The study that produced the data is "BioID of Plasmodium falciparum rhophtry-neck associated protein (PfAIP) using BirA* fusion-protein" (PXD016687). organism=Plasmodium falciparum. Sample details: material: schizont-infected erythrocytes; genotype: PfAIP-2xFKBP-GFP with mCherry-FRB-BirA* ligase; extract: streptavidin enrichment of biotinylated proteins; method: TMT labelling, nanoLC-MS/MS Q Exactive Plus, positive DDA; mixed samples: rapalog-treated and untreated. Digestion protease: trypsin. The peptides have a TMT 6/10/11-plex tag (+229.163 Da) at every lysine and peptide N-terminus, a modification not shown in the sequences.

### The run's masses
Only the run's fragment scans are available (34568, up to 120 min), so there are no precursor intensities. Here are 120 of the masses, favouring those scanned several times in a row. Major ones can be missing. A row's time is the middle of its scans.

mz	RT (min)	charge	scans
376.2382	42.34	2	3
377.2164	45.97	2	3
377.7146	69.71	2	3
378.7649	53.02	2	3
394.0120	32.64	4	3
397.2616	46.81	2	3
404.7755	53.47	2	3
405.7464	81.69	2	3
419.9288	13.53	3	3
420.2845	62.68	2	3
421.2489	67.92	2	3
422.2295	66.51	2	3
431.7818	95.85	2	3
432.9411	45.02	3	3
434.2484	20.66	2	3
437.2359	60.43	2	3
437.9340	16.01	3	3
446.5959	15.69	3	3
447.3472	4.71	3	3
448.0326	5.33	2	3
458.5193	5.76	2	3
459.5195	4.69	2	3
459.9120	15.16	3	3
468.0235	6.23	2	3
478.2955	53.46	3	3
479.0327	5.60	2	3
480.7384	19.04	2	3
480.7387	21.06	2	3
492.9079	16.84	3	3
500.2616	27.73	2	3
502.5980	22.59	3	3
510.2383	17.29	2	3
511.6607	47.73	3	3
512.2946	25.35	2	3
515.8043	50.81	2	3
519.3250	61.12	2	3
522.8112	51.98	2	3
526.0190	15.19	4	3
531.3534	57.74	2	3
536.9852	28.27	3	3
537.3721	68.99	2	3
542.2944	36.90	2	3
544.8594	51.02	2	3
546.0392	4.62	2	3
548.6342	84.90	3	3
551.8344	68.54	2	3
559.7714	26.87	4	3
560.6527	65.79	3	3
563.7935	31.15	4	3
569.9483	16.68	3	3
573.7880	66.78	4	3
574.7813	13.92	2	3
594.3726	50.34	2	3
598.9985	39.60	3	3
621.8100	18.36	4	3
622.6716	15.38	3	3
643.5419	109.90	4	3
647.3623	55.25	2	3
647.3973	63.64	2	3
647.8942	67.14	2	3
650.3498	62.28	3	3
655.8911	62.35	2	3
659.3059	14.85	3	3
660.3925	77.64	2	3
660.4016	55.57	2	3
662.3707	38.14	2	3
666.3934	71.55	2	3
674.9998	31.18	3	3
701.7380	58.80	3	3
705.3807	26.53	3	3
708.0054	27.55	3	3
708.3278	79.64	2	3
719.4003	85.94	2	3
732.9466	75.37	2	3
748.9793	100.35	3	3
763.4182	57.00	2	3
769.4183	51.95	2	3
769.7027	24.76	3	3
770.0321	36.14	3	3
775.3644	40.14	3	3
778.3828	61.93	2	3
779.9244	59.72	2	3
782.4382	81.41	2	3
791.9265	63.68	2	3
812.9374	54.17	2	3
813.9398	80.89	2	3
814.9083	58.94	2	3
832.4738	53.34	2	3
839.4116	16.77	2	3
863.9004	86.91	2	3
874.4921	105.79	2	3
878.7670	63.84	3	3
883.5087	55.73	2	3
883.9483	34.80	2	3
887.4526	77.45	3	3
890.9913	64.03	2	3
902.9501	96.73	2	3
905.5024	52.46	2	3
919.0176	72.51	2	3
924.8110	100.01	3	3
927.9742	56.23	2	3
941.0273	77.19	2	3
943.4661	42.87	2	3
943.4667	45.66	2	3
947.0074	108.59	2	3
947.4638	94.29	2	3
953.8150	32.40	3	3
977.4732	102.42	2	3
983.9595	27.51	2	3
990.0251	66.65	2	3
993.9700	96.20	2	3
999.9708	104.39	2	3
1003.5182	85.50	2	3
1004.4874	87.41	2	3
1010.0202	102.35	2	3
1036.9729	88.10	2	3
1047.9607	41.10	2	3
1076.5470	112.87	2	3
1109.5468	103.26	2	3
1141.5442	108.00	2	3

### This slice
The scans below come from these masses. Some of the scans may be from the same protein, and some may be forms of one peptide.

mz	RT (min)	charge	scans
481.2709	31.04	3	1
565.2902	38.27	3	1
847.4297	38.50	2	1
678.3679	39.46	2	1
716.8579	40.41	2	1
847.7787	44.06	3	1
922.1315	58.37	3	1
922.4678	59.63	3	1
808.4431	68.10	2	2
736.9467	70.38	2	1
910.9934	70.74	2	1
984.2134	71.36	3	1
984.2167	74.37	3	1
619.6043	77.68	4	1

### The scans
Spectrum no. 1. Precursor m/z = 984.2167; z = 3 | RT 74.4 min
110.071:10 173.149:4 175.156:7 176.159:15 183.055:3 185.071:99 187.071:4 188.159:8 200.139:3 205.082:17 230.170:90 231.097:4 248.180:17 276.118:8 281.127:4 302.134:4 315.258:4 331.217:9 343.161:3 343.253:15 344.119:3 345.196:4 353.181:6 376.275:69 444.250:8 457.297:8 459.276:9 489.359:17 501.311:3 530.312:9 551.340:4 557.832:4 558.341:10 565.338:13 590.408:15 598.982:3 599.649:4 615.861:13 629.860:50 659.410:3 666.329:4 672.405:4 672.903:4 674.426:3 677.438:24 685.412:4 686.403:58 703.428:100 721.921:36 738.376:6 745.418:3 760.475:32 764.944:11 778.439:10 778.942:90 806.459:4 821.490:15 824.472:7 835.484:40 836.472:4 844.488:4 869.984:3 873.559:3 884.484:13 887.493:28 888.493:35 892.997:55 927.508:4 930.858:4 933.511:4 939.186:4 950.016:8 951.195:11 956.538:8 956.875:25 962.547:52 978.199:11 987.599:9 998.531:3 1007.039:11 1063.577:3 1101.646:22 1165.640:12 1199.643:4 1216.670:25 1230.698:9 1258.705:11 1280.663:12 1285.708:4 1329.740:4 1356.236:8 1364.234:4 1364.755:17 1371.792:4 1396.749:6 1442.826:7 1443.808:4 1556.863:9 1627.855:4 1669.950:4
Best match: TQANKQELANIN[Deamidated]NNLM[Oxidation]STLK as its M+1 isotope (90%)
Identified fragments: whole tag at 230.170; b1 at 331.217; int. NIN[Deamidated] at 343.161; int. N[Deamidated]NN at 344.119; y1 at 376.275; b2 at 459.276; y2 at 489.359; b5++ at 501.311; b3 at 530.312; b6++ at 565.338; y3 at 590.408; b7++ at 629.860; y4 at 677.438; b8++ at 686.403; b9++ at 721.921; y5-CH4SO at 760.475; b10++ at 778.942; y5-H2O at 806.459; y5 at 824.472; b11++ at 835.484; y6-CH4SO at 873.559; b12-NH3++ at 884.484; b12++ at 892.997; b13++ at 950.016; precursor-CH4SO+++ at 962.547; precursor-NH3+++ at 978.199; y7-CH4SO at 987.599; b14-NH3++ at 998.531; b14++ at 1007.039; b15++ at 1063.577; y8-CH4SO at 1101.646; y8 at 1165.640; y9-CH4SO at 1216.670; b7 at 1258.705; y9 at 1280.663; b8 at 1371.792; b9 at 1442.826; b10 at 1556.863; b11 at 1669.950

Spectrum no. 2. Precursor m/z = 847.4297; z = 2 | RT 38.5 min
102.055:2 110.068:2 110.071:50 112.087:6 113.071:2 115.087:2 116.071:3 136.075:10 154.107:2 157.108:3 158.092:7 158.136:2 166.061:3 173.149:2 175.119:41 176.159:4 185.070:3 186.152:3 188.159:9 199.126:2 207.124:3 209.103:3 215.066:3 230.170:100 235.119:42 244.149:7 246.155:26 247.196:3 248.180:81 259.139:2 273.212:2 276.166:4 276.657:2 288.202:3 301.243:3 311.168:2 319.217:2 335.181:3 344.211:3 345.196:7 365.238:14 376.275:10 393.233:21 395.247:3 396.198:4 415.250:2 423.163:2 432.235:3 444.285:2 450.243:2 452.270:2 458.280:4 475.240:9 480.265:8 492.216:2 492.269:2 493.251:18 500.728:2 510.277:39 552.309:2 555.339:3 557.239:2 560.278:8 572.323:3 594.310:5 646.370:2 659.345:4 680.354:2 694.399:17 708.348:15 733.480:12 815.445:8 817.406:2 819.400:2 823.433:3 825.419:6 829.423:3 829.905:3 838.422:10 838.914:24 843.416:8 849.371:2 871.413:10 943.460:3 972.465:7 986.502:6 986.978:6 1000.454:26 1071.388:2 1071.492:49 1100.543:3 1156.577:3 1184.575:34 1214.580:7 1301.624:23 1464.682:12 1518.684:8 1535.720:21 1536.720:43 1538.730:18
Best match: YSNNYEAIPHTR (99%)
Identified fragments: imm. E at 102.055; imm. H at 110.071; imm. R-NH3 at 112.087; imm. Y at 136.075; y1-H2O at 157.108; y1-NH3 at 158.092; y1 at 175.119; int. PH-CO at 207.124; whole tag at 230.170; int. PH at 235.119; y2-NH3 at 259.139; y2 at 276.166; a1 at 365.238; b1 at 393.233; y3-NH3 at 396.198; a2 at 452.270; b2 at 480.265; y4-H2O at 492.269; y4-NH3 at 493.251; y4 at 510.277; b3 at 594.310; a4 at 680.354; y6 at 694.399; b4 at 708.348; y7 at 823.433; precursor-H2O++ at 838.422; precursor-NH3++ at 838.914; a5 at 843.416; b5 at 871.413; a6 at 972.465; y8 at 986.502; b6 at 1000.454; b7 at 1071.492; y9 at 1100.543; a8 at 1156.577; b8 at 1184.575; y10 at 1214.580; y11 at 1301.624

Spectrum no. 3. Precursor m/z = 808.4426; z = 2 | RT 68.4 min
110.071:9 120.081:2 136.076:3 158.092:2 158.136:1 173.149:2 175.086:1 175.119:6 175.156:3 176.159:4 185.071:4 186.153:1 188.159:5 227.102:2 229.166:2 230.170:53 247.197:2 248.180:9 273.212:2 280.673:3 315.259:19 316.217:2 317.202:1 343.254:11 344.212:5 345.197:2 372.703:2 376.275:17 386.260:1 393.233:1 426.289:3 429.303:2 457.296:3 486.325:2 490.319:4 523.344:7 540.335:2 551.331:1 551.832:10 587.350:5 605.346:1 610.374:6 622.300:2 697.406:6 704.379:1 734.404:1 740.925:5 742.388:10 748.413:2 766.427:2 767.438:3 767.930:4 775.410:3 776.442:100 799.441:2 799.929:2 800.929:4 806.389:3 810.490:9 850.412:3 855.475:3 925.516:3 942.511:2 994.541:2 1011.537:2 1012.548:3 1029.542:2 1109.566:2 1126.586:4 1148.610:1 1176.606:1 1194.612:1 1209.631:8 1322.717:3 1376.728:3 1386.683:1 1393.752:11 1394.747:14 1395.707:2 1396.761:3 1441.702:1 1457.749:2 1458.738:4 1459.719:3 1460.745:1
Best match: IM[Oxidation]NSDISSFK (99%)
Identified fragments: imm. F at 120.081; whole tag at 230.170; a1 at 315.259; b1 at 343.254; y1 at 376.275; b2-CH4SO at 426.289; y2 at 523.344; b3-CH4SO at 540.335; y3 at 610.374; y4 at 697.406; b5-CH4SO at 742.388; precursor-CH4SO++ at 776.442; precursor-H2O++ at 799.441; precursor-NH3++ at 799.929; b5 at 806.389; y5 at 810.490; b6-CH4SO at 855.475; y6 at 925.516; b7-CH4SO at 942.511; y7-H2O at 994.541; y7 at 1012.548; b8-CH4SO at 1029.542; y8-NH3 at 1109.566; y8 at 1126.586; b9-CH4SO at 1176.606; y9-CH4SO at 1209.631

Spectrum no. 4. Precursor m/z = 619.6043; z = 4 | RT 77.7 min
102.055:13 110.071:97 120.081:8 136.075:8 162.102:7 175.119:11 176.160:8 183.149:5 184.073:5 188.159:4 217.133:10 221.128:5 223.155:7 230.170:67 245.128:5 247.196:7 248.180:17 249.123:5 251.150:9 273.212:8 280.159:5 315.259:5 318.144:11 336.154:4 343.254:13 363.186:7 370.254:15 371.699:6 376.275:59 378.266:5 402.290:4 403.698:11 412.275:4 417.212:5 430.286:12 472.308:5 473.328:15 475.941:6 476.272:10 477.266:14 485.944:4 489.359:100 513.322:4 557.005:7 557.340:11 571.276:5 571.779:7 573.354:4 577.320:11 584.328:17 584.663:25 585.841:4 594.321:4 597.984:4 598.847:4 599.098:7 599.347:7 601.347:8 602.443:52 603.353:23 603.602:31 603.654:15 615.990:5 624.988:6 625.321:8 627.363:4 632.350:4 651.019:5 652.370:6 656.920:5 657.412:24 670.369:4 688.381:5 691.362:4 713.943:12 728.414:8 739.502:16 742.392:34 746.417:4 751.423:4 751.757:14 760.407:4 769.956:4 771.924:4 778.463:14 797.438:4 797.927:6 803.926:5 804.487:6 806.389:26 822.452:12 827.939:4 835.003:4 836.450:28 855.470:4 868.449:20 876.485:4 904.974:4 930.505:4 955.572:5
Best match: LSM[Oxidation]NDLENKSEHLLK as its M+1 isotope (99%)
Identified fragments: imm. E at 102.055; imm. H at 110.071; int. HL-CO at 223.155; whole tag at 230.170; int. HL at 251.150; a1 at 315.259; b1 at 343.254; y4++ at 370.254; y1 at 376.275; a2 at 402.290; b2-H2O at 412.275; b2 at 430.286; int. NK at 472.308; y2 at 489.359; b3-CH4SO at 513.322; y10+++ at 557.005; y10+++ 13C at 557.340; b3 at 577.320; int. ENK at 601.347; y3 at 602.443; precursor-CH4SO++++ at 603.353; precursor-CH4SO++++ 13C at 603.602; b12+++ at 624.988; b12+++ 13C at 625.321; b4-CH4SO at 627.363; y7++ at 656.920; int. ENKS at 688.381; b4 at 691.362; y8++ at 713.943; y4 at 739.502; b5-CH4SO at 742.392; b9++ at 760.407; y9-NH3++ at 769.956; y9++ at 778.463; b10++ at 803.926; b5 at 806.389; y10++ at 835.003; b6-CH4SO at 855.470; b11++ at 868.449; y6 at 955.572

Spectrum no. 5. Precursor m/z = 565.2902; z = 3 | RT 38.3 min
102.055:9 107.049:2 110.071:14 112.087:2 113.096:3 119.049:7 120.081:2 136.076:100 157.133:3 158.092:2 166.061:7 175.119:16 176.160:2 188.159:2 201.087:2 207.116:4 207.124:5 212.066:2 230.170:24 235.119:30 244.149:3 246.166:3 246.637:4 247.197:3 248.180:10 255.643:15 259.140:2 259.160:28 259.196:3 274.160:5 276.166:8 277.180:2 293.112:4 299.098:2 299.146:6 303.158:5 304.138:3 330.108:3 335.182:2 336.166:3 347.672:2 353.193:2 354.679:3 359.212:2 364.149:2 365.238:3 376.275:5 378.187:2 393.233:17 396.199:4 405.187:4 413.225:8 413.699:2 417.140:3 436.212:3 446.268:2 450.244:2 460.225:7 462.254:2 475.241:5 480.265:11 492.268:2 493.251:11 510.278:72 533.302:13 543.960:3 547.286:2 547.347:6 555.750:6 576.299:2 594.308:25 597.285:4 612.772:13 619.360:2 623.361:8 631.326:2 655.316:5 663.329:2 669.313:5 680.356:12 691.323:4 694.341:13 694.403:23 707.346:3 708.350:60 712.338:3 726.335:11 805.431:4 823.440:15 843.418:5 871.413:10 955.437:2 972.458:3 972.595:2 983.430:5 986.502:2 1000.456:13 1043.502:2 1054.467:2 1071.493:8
Same neutral mass as scan 2, in a different charge state and at about the same time. Recurring here: that scan's b6, b7, y1, y2, y4, y6, y7 and y8.
Best match: YSNNYEAIPHTR (99%)
Identified fragments: imm. E at 102.055; imm. H at 110.071; imm. R-NH3 at 112.087; imm. Y at 136.076; y1-NH3 at 158.092; y1 at 175.119; int. EA at 201.087; y3++ at 207.116; int. PH-CO at 207.124; whole tag at 230.170; int. PH at 235.119; y4-H2O++ at 246.637; y4++ at 255.643; y2-NH3 at 259.140; y2 at 276.166; int. YE at 293.112; int. PHT at 336.166; int. YEA at 364.149; a1 at 365.238; b1 at 393.233; y3-NH3 at 396.199; y3 at 413.225; b2-H2O at 462.254; b2 at 480.265; y4-H2O at 492.268; y4-NH3 at 493.251; y4 at 510.278; b3-H2O at 576.299; b3 at 594.308; y5 at 623.361; a4 at 680.356; b4-NH3 at 691.323; y6 at 694.403; b4 at 708.350; y7-H2O at 805.431; y7 at 823.440; a5 at 843.418; b5 at 871.413; a6 at 972.458; b6-NH3 at 983.430; y8 at 986.502; b6 at 1000.456; a7 at 1043.502; b7-NH3 at 1054.467; b7 at 1071.493

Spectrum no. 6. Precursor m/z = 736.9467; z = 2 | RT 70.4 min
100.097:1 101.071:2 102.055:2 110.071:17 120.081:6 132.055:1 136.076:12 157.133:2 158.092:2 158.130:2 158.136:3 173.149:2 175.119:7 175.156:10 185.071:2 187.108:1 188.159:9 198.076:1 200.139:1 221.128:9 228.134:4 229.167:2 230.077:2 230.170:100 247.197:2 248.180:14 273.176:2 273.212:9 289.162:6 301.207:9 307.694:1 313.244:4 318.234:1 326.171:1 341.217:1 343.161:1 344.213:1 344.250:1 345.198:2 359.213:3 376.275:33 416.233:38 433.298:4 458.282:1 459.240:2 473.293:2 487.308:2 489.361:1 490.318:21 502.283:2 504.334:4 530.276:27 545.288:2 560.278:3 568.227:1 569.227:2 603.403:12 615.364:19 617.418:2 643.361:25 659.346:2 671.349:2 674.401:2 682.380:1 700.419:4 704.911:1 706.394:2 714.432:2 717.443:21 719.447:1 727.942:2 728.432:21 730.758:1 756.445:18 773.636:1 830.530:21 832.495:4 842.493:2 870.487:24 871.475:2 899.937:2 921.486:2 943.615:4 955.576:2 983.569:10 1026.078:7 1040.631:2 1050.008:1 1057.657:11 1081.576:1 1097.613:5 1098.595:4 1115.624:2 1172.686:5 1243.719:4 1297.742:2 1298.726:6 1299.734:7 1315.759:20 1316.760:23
Best match: ADNIININK (99%)
Identified fragments: int. NI-CO at 200.139; int. NI at 228.134; int. DN at 230.077; whole tag at 230.170; a1 at 273.212; b1 at 301.207; int. NII at 341.217; int. DNI at 343.161; y1 at 376.275; b2 at 416.233; y2-NH3 at 473.293; y2 at 490.318; a3 at 502.283; b3 at 530.276; y3 at 603.403; a4 at 615.364; b4 at 643.361; y4-NH3 at 700.419; y4 at 717.443; precursor-H2O++ at 727.942; precursor-NH3++ at 728.432; b5 at 756.445; y5 at 830.530; a6 at 842.493; b6 at 870.487; y6 at 943.615; a7 at 955.576; b7 at 983.569; y7-NH3 at 1040.631; y7 at 1057.657; b8 at 1097.613; y8 at 1172.686

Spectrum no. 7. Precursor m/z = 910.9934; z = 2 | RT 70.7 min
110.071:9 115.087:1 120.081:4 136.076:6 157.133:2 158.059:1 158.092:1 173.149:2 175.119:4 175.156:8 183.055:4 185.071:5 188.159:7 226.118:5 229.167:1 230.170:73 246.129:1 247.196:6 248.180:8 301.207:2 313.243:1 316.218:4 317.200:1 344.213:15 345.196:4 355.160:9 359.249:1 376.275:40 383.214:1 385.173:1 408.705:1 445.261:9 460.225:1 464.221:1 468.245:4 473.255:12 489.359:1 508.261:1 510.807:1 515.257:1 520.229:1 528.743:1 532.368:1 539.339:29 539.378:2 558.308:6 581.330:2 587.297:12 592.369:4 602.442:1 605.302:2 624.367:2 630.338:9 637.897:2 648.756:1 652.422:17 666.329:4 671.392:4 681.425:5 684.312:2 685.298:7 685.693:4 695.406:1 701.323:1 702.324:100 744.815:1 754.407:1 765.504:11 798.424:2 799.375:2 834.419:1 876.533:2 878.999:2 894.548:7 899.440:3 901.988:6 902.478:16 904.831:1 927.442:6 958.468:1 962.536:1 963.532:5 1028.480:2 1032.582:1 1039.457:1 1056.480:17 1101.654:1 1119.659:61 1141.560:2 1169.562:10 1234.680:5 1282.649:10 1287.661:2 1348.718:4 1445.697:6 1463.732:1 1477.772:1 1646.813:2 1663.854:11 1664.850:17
Best match: NENDPQELLYK (99%)
Identified fragments: imm. Y at 136.076; int. PQ at 226.118; whole tag at 230.170; a1 at 316.218; b1 at 344.213; int. PQE at 355.160; y1-NH3 at 359.249; y1 at 376.275; a2 at 445.261; int. PQEL at 468.245; b2 at 473.255; y2 at 539.339; int. PQELL at 581.330; b3 at 587.297; y3 at 652.422; b4-H2O at 684.312; b4-NH3 at 685.298; b4 at 702.324; y4 at 765.504; b5 at 799.375; y5-H2O at 876.533; y5 at 894.548; a6 at 899.440; precursor-H2O++ at 901.988; precursor-NH3++ at 902.478; b6 at 927.442; a7 at 1028.480; b7-NH3 at 1039.457; b7 at 1056.480; y7-H2O at 1101.654; y7 at 1119.659; a8 at 1141.560; b8 at 1169.562; y8 at 1234.680; b9 at 1282.649; y9 at 1348.718; b10 at 1445.697; y10 at 1477.772

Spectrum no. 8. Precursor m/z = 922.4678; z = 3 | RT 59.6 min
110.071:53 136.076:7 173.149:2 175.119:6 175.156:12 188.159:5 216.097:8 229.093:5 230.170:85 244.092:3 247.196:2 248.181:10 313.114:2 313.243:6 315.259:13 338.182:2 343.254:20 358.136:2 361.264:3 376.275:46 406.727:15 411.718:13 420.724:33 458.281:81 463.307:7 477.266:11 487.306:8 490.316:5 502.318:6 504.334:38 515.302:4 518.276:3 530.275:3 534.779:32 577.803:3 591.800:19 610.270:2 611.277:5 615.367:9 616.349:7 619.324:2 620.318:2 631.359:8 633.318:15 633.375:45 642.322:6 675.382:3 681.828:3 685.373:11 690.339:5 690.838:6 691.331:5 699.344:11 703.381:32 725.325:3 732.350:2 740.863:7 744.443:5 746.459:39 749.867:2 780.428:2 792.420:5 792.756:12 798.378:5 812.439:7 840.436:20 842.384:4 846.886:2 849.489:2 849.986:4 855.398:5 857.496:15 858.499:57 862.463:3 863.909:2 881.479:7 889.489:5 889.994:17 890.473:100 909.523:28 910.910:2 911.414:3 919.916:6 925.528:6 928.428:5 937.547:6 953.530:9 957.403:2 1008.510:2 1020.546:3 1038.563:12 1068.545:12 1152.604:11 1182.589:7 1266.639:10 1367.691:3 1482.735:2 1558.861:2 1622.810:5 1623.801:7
Best match: IN[Deamidated]GTSHLDNTNTNNEYLEQK as its M+1 isotope (90%)
Identified fragments: imm. H at 110.071; imm. Y at 136.076; int. NT at 216.097; int. NN at 229.093; whole tag at 230.170; int. NE at 244.092; a1 at 315.259; int. SHL at 338.182; b1 at 343.254; int. NNE at 358.136; y1 at 376.275; b6-H2O++ at 411.718; b6++ at 420.724; b2 at 458.281; b7++ at 477.266; a3 at 487.306; y2 at 504.334; b3 at 515.302; b8++ at 534.779; b9++ at 591.800; y3-H2O at 615.367; b4 at 616.349; b10-H2O++ at 633.318; y3 at 633.375; b10++ at 642.322; a5 at 675.382; b5-H2O at 685.373; b11-H2O++ at 690.339; b11-NH3++ at 690.838; b11++ at 699.344; b5 at 703.381; b12-H2O++ at 740.863; y4 at 746.459; b12++ at 749.867; b13-NH3++ at 798.378; a6 at 812.439; b6 at 840.436; b14-NH3++ at 855.398; b14++ at 863.909; y5 at 909.523; b15-NH3++ at 919.916; a7 at 925.528; b15++ at 928.428; b7 at 953.530; y6-H2O at 1020.546; y6 at 1038.563; b8 at 1068.545; y7 at 1152.604; b9 at 1182.589; y8 at 1266.639; y9 at 1367.691

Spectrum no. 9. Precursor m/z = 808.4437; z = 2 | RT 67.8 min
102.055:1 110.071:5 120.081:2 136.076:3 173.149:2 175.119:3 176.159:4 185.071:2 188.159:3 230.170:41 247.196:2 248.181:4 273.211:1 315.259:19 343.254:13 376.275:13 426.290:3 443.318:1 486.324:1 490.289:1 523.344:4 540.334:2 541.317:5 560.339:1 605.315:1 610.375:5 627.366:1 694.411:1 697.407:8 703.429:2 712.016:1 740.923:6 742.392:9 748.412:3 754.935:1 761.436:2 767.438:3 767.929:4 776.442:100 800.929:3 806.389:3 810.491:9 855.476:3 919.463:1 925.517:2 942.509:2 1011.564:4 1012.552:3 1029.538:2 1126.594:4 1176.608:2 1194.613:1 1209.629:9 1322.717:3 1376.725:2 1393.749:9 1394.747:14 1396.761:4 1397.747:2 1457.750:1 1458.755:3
Same precursor as scan 3. Recurring here: that scan's y1, y2, y3, y4, y5, y6, y7 and y8.
Best match: IM[Oxidation]NSDISSFK (99%)
Identified fragments: imm. F at 120.081; whole tag at 230.170; a1 at 315.259; b1 at 343.254; y1 at 376.275; b2-CH4SO at 426.290; b2 at 490.289; y2 at 523.344; b3-CH4SO at 540.334; y3 at 610.375; b4-CH4SO at 627.366; y4 at 697.407; b5-CH4SO at 742.392; precursor-CH4SO++ at 776.442; b5 at 806.389; y5 at 810.491; b6-CH4SO at 855.476; y6 at 925.517; b7-CH4SO at 942.509; y7 at 1012.552; b8-CH4SO at 1029.538; y8 at 1126.594; b9-CH4SO at 1176.608; y9-CH4SO at 1209.629

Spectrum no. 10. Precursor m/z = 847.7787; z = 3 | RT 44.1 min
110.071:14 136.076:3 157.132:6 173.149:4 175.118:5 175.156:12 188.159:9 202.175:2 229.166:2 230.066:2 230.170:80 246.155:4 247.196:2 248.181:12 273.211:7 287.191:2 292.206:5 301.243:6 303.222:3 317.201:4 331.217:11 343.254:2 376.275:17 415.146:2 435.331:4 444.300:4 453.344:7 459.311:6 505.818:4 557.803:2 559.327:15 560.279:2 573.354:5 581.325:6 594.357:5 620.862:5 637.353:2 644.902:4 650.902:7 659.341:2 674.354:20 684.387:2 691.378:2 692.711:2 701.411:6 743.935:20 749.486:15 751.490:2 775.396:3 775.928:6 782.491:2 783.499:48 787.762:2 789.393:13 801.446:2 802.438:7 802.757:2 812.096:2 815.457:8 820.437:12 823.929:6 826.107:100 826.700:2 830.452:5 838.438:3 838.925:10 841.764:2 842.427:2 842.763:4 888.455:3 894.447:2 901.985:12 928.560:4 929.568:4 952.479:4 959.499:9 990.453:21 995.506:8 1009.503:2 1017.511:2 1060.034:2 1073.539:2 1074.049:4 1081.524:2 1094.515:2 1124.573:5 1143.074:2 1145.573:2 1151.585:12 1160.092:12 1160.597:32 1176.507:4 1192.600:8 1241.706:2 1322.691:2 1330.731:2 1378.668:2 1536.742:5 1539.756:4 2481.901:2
Best match: TLDDSNDGELKEQNM[Oxidation]K as its M+1 isotope (99%)
Identified fragments: whole tag at 230.170; a1 at 303.222; b1 at 331.217; y1 at 376.275; b2 at 444.300; y2-CH4SO at 459.311; b3 at 559.327; y3-CH4SO at 573.354; y3 at 637.353; b4 at 674.354; y4-CH4SO at 701.411; y9-CH4SO++ at 743.935; y9++ at 775.928; b11++ at 823.929; precursor-CH4SO+++ at 826.107; y5-CH4SO at 830.452; precursor-NH3+++ at 841.764; b12++ at 888.455; y5 at 894.447; b13++ at 952.479; b7 at 990.453; b14++ at 1009.503; b9 at 1176.507

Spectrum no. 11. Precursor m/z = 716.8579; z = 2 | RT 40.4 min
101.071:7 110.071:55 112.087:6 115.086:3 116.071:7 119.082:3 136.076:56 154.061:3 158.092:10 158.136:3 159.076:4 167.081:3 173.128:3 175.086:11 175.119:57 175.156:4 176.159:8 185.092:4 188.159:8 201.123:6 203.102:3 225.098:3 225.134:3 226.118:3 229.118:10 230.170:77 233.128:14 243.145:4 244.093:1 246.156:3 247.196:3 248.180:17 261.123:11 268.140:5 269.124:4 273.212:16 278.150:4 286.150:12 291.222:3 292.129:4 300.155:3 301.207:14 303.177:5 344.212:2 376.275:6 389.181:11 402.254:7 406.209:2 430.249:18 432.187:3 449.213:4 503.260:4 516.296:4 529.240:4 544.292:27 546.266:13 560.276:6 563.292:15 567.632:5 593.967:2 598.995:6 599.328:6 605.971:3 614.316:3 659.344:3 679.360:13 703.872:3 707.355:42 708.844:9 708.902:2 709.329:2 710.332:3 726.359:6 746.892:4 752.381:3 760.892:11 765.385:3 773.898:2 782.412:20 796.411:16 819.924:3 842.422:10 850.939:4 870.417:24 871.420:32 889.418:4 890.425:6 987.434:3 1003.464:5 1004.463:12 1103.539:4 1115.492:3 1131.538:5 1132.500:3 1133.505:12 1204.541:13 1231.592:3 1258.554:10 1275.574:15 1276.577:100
Best match: AENYYPYQR (99%)
Identified fragments: imm. Q at 101.071; imm. R-NH3 at 112.087; imm. Y at 136.076; y1-NH3 at 158.092; y1 at 175.119; whole tag at 230.170; a1 at 273.212; y2-NH3 at 286.150; b1 at 301.207; y2 at 303.177; int. PYQ at 389.181; a2 at 402.254; b2 at 430.249; y3-NH3 at 449.213; a3 at 516.296; b3 at 544.292; y4-NH3 at 546.266; y4 at 563.292; a4 at 679.360; b4 at 707.355; y5-NH3 at 709.329; y5 at 726.359; a5 at 842.422; b5 at 870.417; y6 at 889.418; y7 at 1003.464; y8 at 1132.500

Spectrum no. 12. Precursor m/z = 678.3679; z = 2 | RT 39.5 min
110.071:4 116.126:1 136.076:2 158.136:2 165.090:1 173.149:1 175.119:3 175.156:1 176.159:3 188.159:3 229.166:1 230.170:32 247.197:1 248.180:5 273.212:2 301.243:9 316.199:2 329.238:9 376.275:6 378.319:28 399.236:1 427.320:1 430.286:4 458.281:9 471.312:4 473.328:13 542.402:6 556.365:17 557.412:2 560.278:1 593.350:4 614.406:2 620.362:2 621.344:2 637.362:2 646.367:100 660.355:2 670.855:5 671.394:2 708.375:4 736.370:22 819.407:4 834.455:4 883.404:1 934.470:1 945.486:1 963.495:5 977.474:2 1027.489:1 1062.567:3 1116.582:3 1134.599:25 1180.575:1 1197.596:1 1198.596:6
Best match: VQ[Deamidated]YDM[Oxidation]PK (99%)
Identified fragments: imm. Y at 136.076; whole tag at 230.170; a1 at 301.243; b1 at 329.238; y1 at 376.275; a2 at 430.286; b2 at 458.281; y2 at 473.328; y3-CH4SO at 556.365; a3 at 593.350; y3 at 620.362; b3 at 621.344; precursor-CH4SO++ at 646.367; y4-CH4SO at 671.394; a4 at 708.375; b4 at 736.370; b5-CH4SO at 819.407; y5-CH4SO at 834.455; b5 at 883.404; y6-CH4SO at 963.495; y6 at 1027.489

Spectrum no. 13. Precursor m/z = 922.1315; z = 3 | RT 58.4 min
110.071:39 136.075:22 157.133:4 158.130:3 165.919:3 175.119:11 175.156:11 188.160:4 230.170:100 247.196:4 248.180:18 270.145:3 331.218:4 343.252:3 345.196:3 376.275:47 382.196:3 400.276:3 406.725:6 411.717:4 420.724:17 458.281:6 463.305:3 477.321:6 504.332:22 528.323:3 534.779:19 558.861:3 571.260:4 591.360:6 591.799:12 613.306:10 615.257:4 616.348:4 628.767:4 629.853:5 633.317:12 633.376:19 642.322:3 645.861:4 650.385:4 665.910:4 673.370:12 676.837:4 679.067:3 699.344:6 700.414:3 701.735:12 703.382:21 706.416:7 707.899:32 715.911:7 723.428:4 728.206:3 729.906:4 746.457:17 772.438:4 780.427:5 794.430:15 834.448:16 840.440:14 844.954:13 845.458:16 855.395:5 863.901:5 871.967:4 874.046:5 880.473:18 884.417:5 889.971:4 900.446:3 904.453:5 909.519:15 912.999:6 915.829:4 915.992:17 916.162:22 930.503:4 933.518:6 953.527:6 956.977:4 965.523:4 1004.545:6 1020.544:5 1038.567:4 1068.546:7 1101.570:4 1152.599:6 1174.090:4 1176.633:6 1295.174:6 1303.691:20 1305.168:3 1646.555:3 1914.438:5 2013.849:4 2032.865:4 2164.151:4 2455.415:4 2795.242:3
Best match: IN[Deamidated]GTSHLDNTNTNNEYLEQK (99%)
Identified fragments: imm. H at 110.071; imm. Y at 136.075; whole tag at 230.170; b1 at 343.252; y1 at 376.275; b6-H2O++ at 411.717; b6++ at 420.724; b2 at 458.281; y2 at 504.332; b8++ at 534.779; b9++ at 591.799; b4 at 616.348; b10-H2O++ at 633.317; y3 at 633.376; b10++ at 642.322; b11++ at 699.344; b5 at 703.382; y4 at 746.457; b6 at 840.440; b14-NH3++ at 855.395; b14++ at 863.901; y5 at 909.519; b7 at 953.527; y6-H2O at 1020.544; y6 at 1038.567; b8 at 1068.546; y7 at 1152.599

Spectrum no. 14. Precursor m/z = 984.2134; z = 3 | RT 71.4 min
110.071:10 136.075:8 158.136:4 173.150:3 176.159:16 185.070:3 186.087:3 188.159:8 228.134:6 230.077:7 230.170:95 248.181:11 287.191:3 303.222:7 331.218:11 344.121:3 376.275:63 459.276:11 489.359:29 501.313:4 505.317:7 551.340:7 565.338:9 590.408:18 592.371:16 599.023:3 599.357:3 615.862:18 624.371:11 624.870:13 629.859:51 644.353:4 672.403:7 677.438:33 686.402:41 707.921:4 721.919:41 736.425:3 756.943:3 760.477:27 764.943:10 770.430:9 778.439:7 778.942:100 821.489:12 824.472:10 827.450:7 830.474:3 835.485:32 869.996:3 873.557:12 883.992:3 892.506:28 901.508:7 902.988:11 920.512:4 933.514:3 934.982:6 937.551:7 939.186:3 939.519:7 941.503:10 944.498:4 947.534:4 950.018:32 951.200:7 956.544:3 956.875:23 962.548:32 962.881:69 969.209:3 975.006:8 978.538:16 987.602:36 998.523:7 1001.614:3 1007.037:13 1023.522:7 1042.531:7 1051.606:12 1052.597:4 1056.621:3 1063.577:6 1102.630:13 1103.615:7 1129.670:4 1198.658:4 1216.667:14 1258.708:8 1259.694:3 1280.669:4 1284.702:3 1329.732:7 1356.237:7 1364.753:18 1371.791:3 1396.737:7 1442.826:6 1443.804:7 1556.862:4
Best match: TQANKQELANINN[Deamidated]NLM[Oxidation]STLK as its M+1 isotope (90%)
Identified fragments: int. AN at 186.087; int. NI at 228.134; int. NN[Deamidated] at 230.077; whole tag at 230.170; y3-NH3++ at 287.191; a1 at 303.222; b1 at 331.218; int. NN[Deamidated]N at 344.121; y1 at 376.275; b2 at 459.276; y2 at 489.359; b5++ at 501.313; b6++ at 565.338; y3 at 590.408; b7++ at 629.859; b4 at 644.353; y4 at 677.438; b8++ at 686.402; b9++ at 721.919; y5-CH4SO at 760.477; b10-NH3++ at 770.430; b10++ at 778.942; y5 at 824.472; b11++ at 835.485; y6-CH4SO at 873.557; b12-NH3++ at 883.992; b12++ at 892.506; y6 at 937.551; b13-NH3++ at 941.503; b13++ at 950.018; precursor-CH4SO+++ at 962.548; precursor-CH4SO+++ 13C at 962.881; y15++ at 975.006; y7-CH4SO at 987.602; b14-NH3++ at 998.523; b5 at 1001.614; b14++ at 1007.037; y7 at 1051.606; b15++ at 1063.577; y8-CH4SO at 1102.630; b6 at 1129.670; y9-CH4SO at 1216.667; b7 at 1258.708; y9 at 1280.669; b8 at 1371.791; b9 at 1442.826; y11-CH4SO at 1443.804; b10 at 1556.862

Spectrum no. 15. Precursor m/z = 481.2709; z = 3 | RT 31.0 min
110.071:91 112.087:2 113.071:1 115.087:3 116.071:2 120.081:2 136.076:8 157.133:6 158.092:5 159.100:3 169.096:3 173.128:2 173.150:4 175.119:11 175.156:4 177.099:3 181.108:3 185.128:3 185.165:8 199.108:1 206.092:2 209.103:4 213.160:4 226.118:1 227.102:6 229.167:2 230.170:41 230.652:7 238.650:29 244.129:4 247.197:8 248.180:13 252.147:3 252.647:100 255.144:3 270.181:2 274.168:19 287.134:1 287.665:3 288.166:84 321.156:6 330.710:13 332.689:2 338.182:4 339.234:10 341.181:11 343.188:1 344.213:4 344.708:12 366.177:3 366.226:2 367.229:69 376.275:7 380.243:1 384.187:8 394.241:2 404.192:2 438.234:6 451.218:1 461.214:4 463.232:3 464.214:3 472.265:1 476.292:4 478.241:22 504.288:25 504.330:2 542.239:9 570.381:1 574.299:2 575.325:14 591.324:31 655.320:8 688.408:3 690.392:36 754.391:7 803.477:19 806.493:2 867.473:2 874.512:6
Best match: HHAIVLGM[Oxidation]YR (99%)
Identified fragments: imm. H at 110.071; imm. R-NH3 at 112.087; imm. Y at 136.076; int. AI-CO at 157.133; y1-NH3 at 158.092; y1 at 175.119; int. HA-CO at 181.108; int. AI at 185.128; int. IV-CO at 185.165; int. HA at 209.103; int. IV at 213.160; whole tag at 230.170; b2++ at 252.647; int. VLG at 270.181; b3++ at 288.166; y2-NH3 at 321.156; y2 at 338.182; a1 at 339.234; b4++ at 344.708; b1 at 367.229; b5++ at 394.241; a2 at 476.292; y4-CH4SO at 478.241; b2 at 504.288; y4 at 542.239; b3 at 575.325; y5-CH4SO at 591.324; y5 at 655.320; b4 at 688.408; y6-CH4SO at 690.392; y6 at 754.391; y7-CH4SO at 803.477; y7 at 867.473; y8-CH4SO at 874.512

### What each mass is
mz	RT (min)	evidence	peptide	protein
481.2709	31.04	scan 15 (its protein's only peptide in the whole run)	HHAIVLGM[Oxidation]YR	fib (rests on one peptide)
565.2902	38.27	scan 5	YSNNYEAIPHTR	a variant or close relative of Ring-infected erythrocyte surface antigen (Q8I0U6)
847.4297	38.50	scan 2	YSNNYEAIPHTR	a variant or close relative of Ring-infected erythrocyte surface antigen (Q8I0U6)
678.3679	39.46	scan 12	VQ[Deamidated]YDM[Oxidation]PK	Ring-infected erythrocyte surface antigen (Q8I0U6)
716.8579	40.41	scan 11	AENYYPYQR	Ring-infected erythrocyte surface antigen (Q8I0U6)
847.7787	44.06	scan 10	TLDDSNDGELKEQNM[Oxidation]K as its M+1 isotope	Proteasome activator complex subunit 4, putative (Q8IAV6)
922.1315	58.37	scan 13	IN[Deamidated]GTSHLDNTNTNNEYLEQK	Proteasome activator complex subunit 4, putative (Q8IAV6)
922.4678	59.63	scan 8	IN[Deamidated]GTSHLDNTNTNNEYLEQK as its M+1 isotope	Proteasome activator complex subunit 4, putative (Q8IAV6)
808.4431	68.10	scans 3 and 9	IM[Oxidation]NSDISSFK	Ring-infected erythrocyte surface antigen (Q8I0U6)
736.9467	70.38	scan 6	ADNIININK	Proteasome activator complex subunit 4, putative (Q8IAV6)
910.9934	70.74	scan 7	NENDPQELLYK	Proteasome activator complex subunit 4, putative (Q8IAV6)
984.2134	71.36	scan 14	TQANKQELANINN[Deamidated]NLM[Oxidation]STLK as its M+1 isotope	Ring-infected erythrocyte surface antigen (Q8I0U6)
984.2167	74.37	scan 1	TQANKQELANIN[Deamidated]NNLM[Oxidation]STLK as its M+1 isotope	Ring-infected erythrocyte surface antigen (Q8I0U6)
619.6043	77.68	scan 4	LSM[Oxidation]NDLENKSEHLLK as its M+1 isotope	Ring-infected erythrocyte surface antigen (Q8I0U6)

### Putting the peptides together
- Scans 1, 2, 3, 4, 5, 9, 11, 12 and 14: 6 peptides of Ring-infected erythrocyte surface antigen (PF3D7_0102200, Q8I0U6) or of its close relatives.
- Scans 6, 7, 8, 10 and 13: 4 peptides of Proteasome activator complex subunit 4, putative (PF3D7_0812100, Q8IAV6). These scans cover residues 374-382, 581-591, 746-765 and 1677-1692 of its 2651 residues.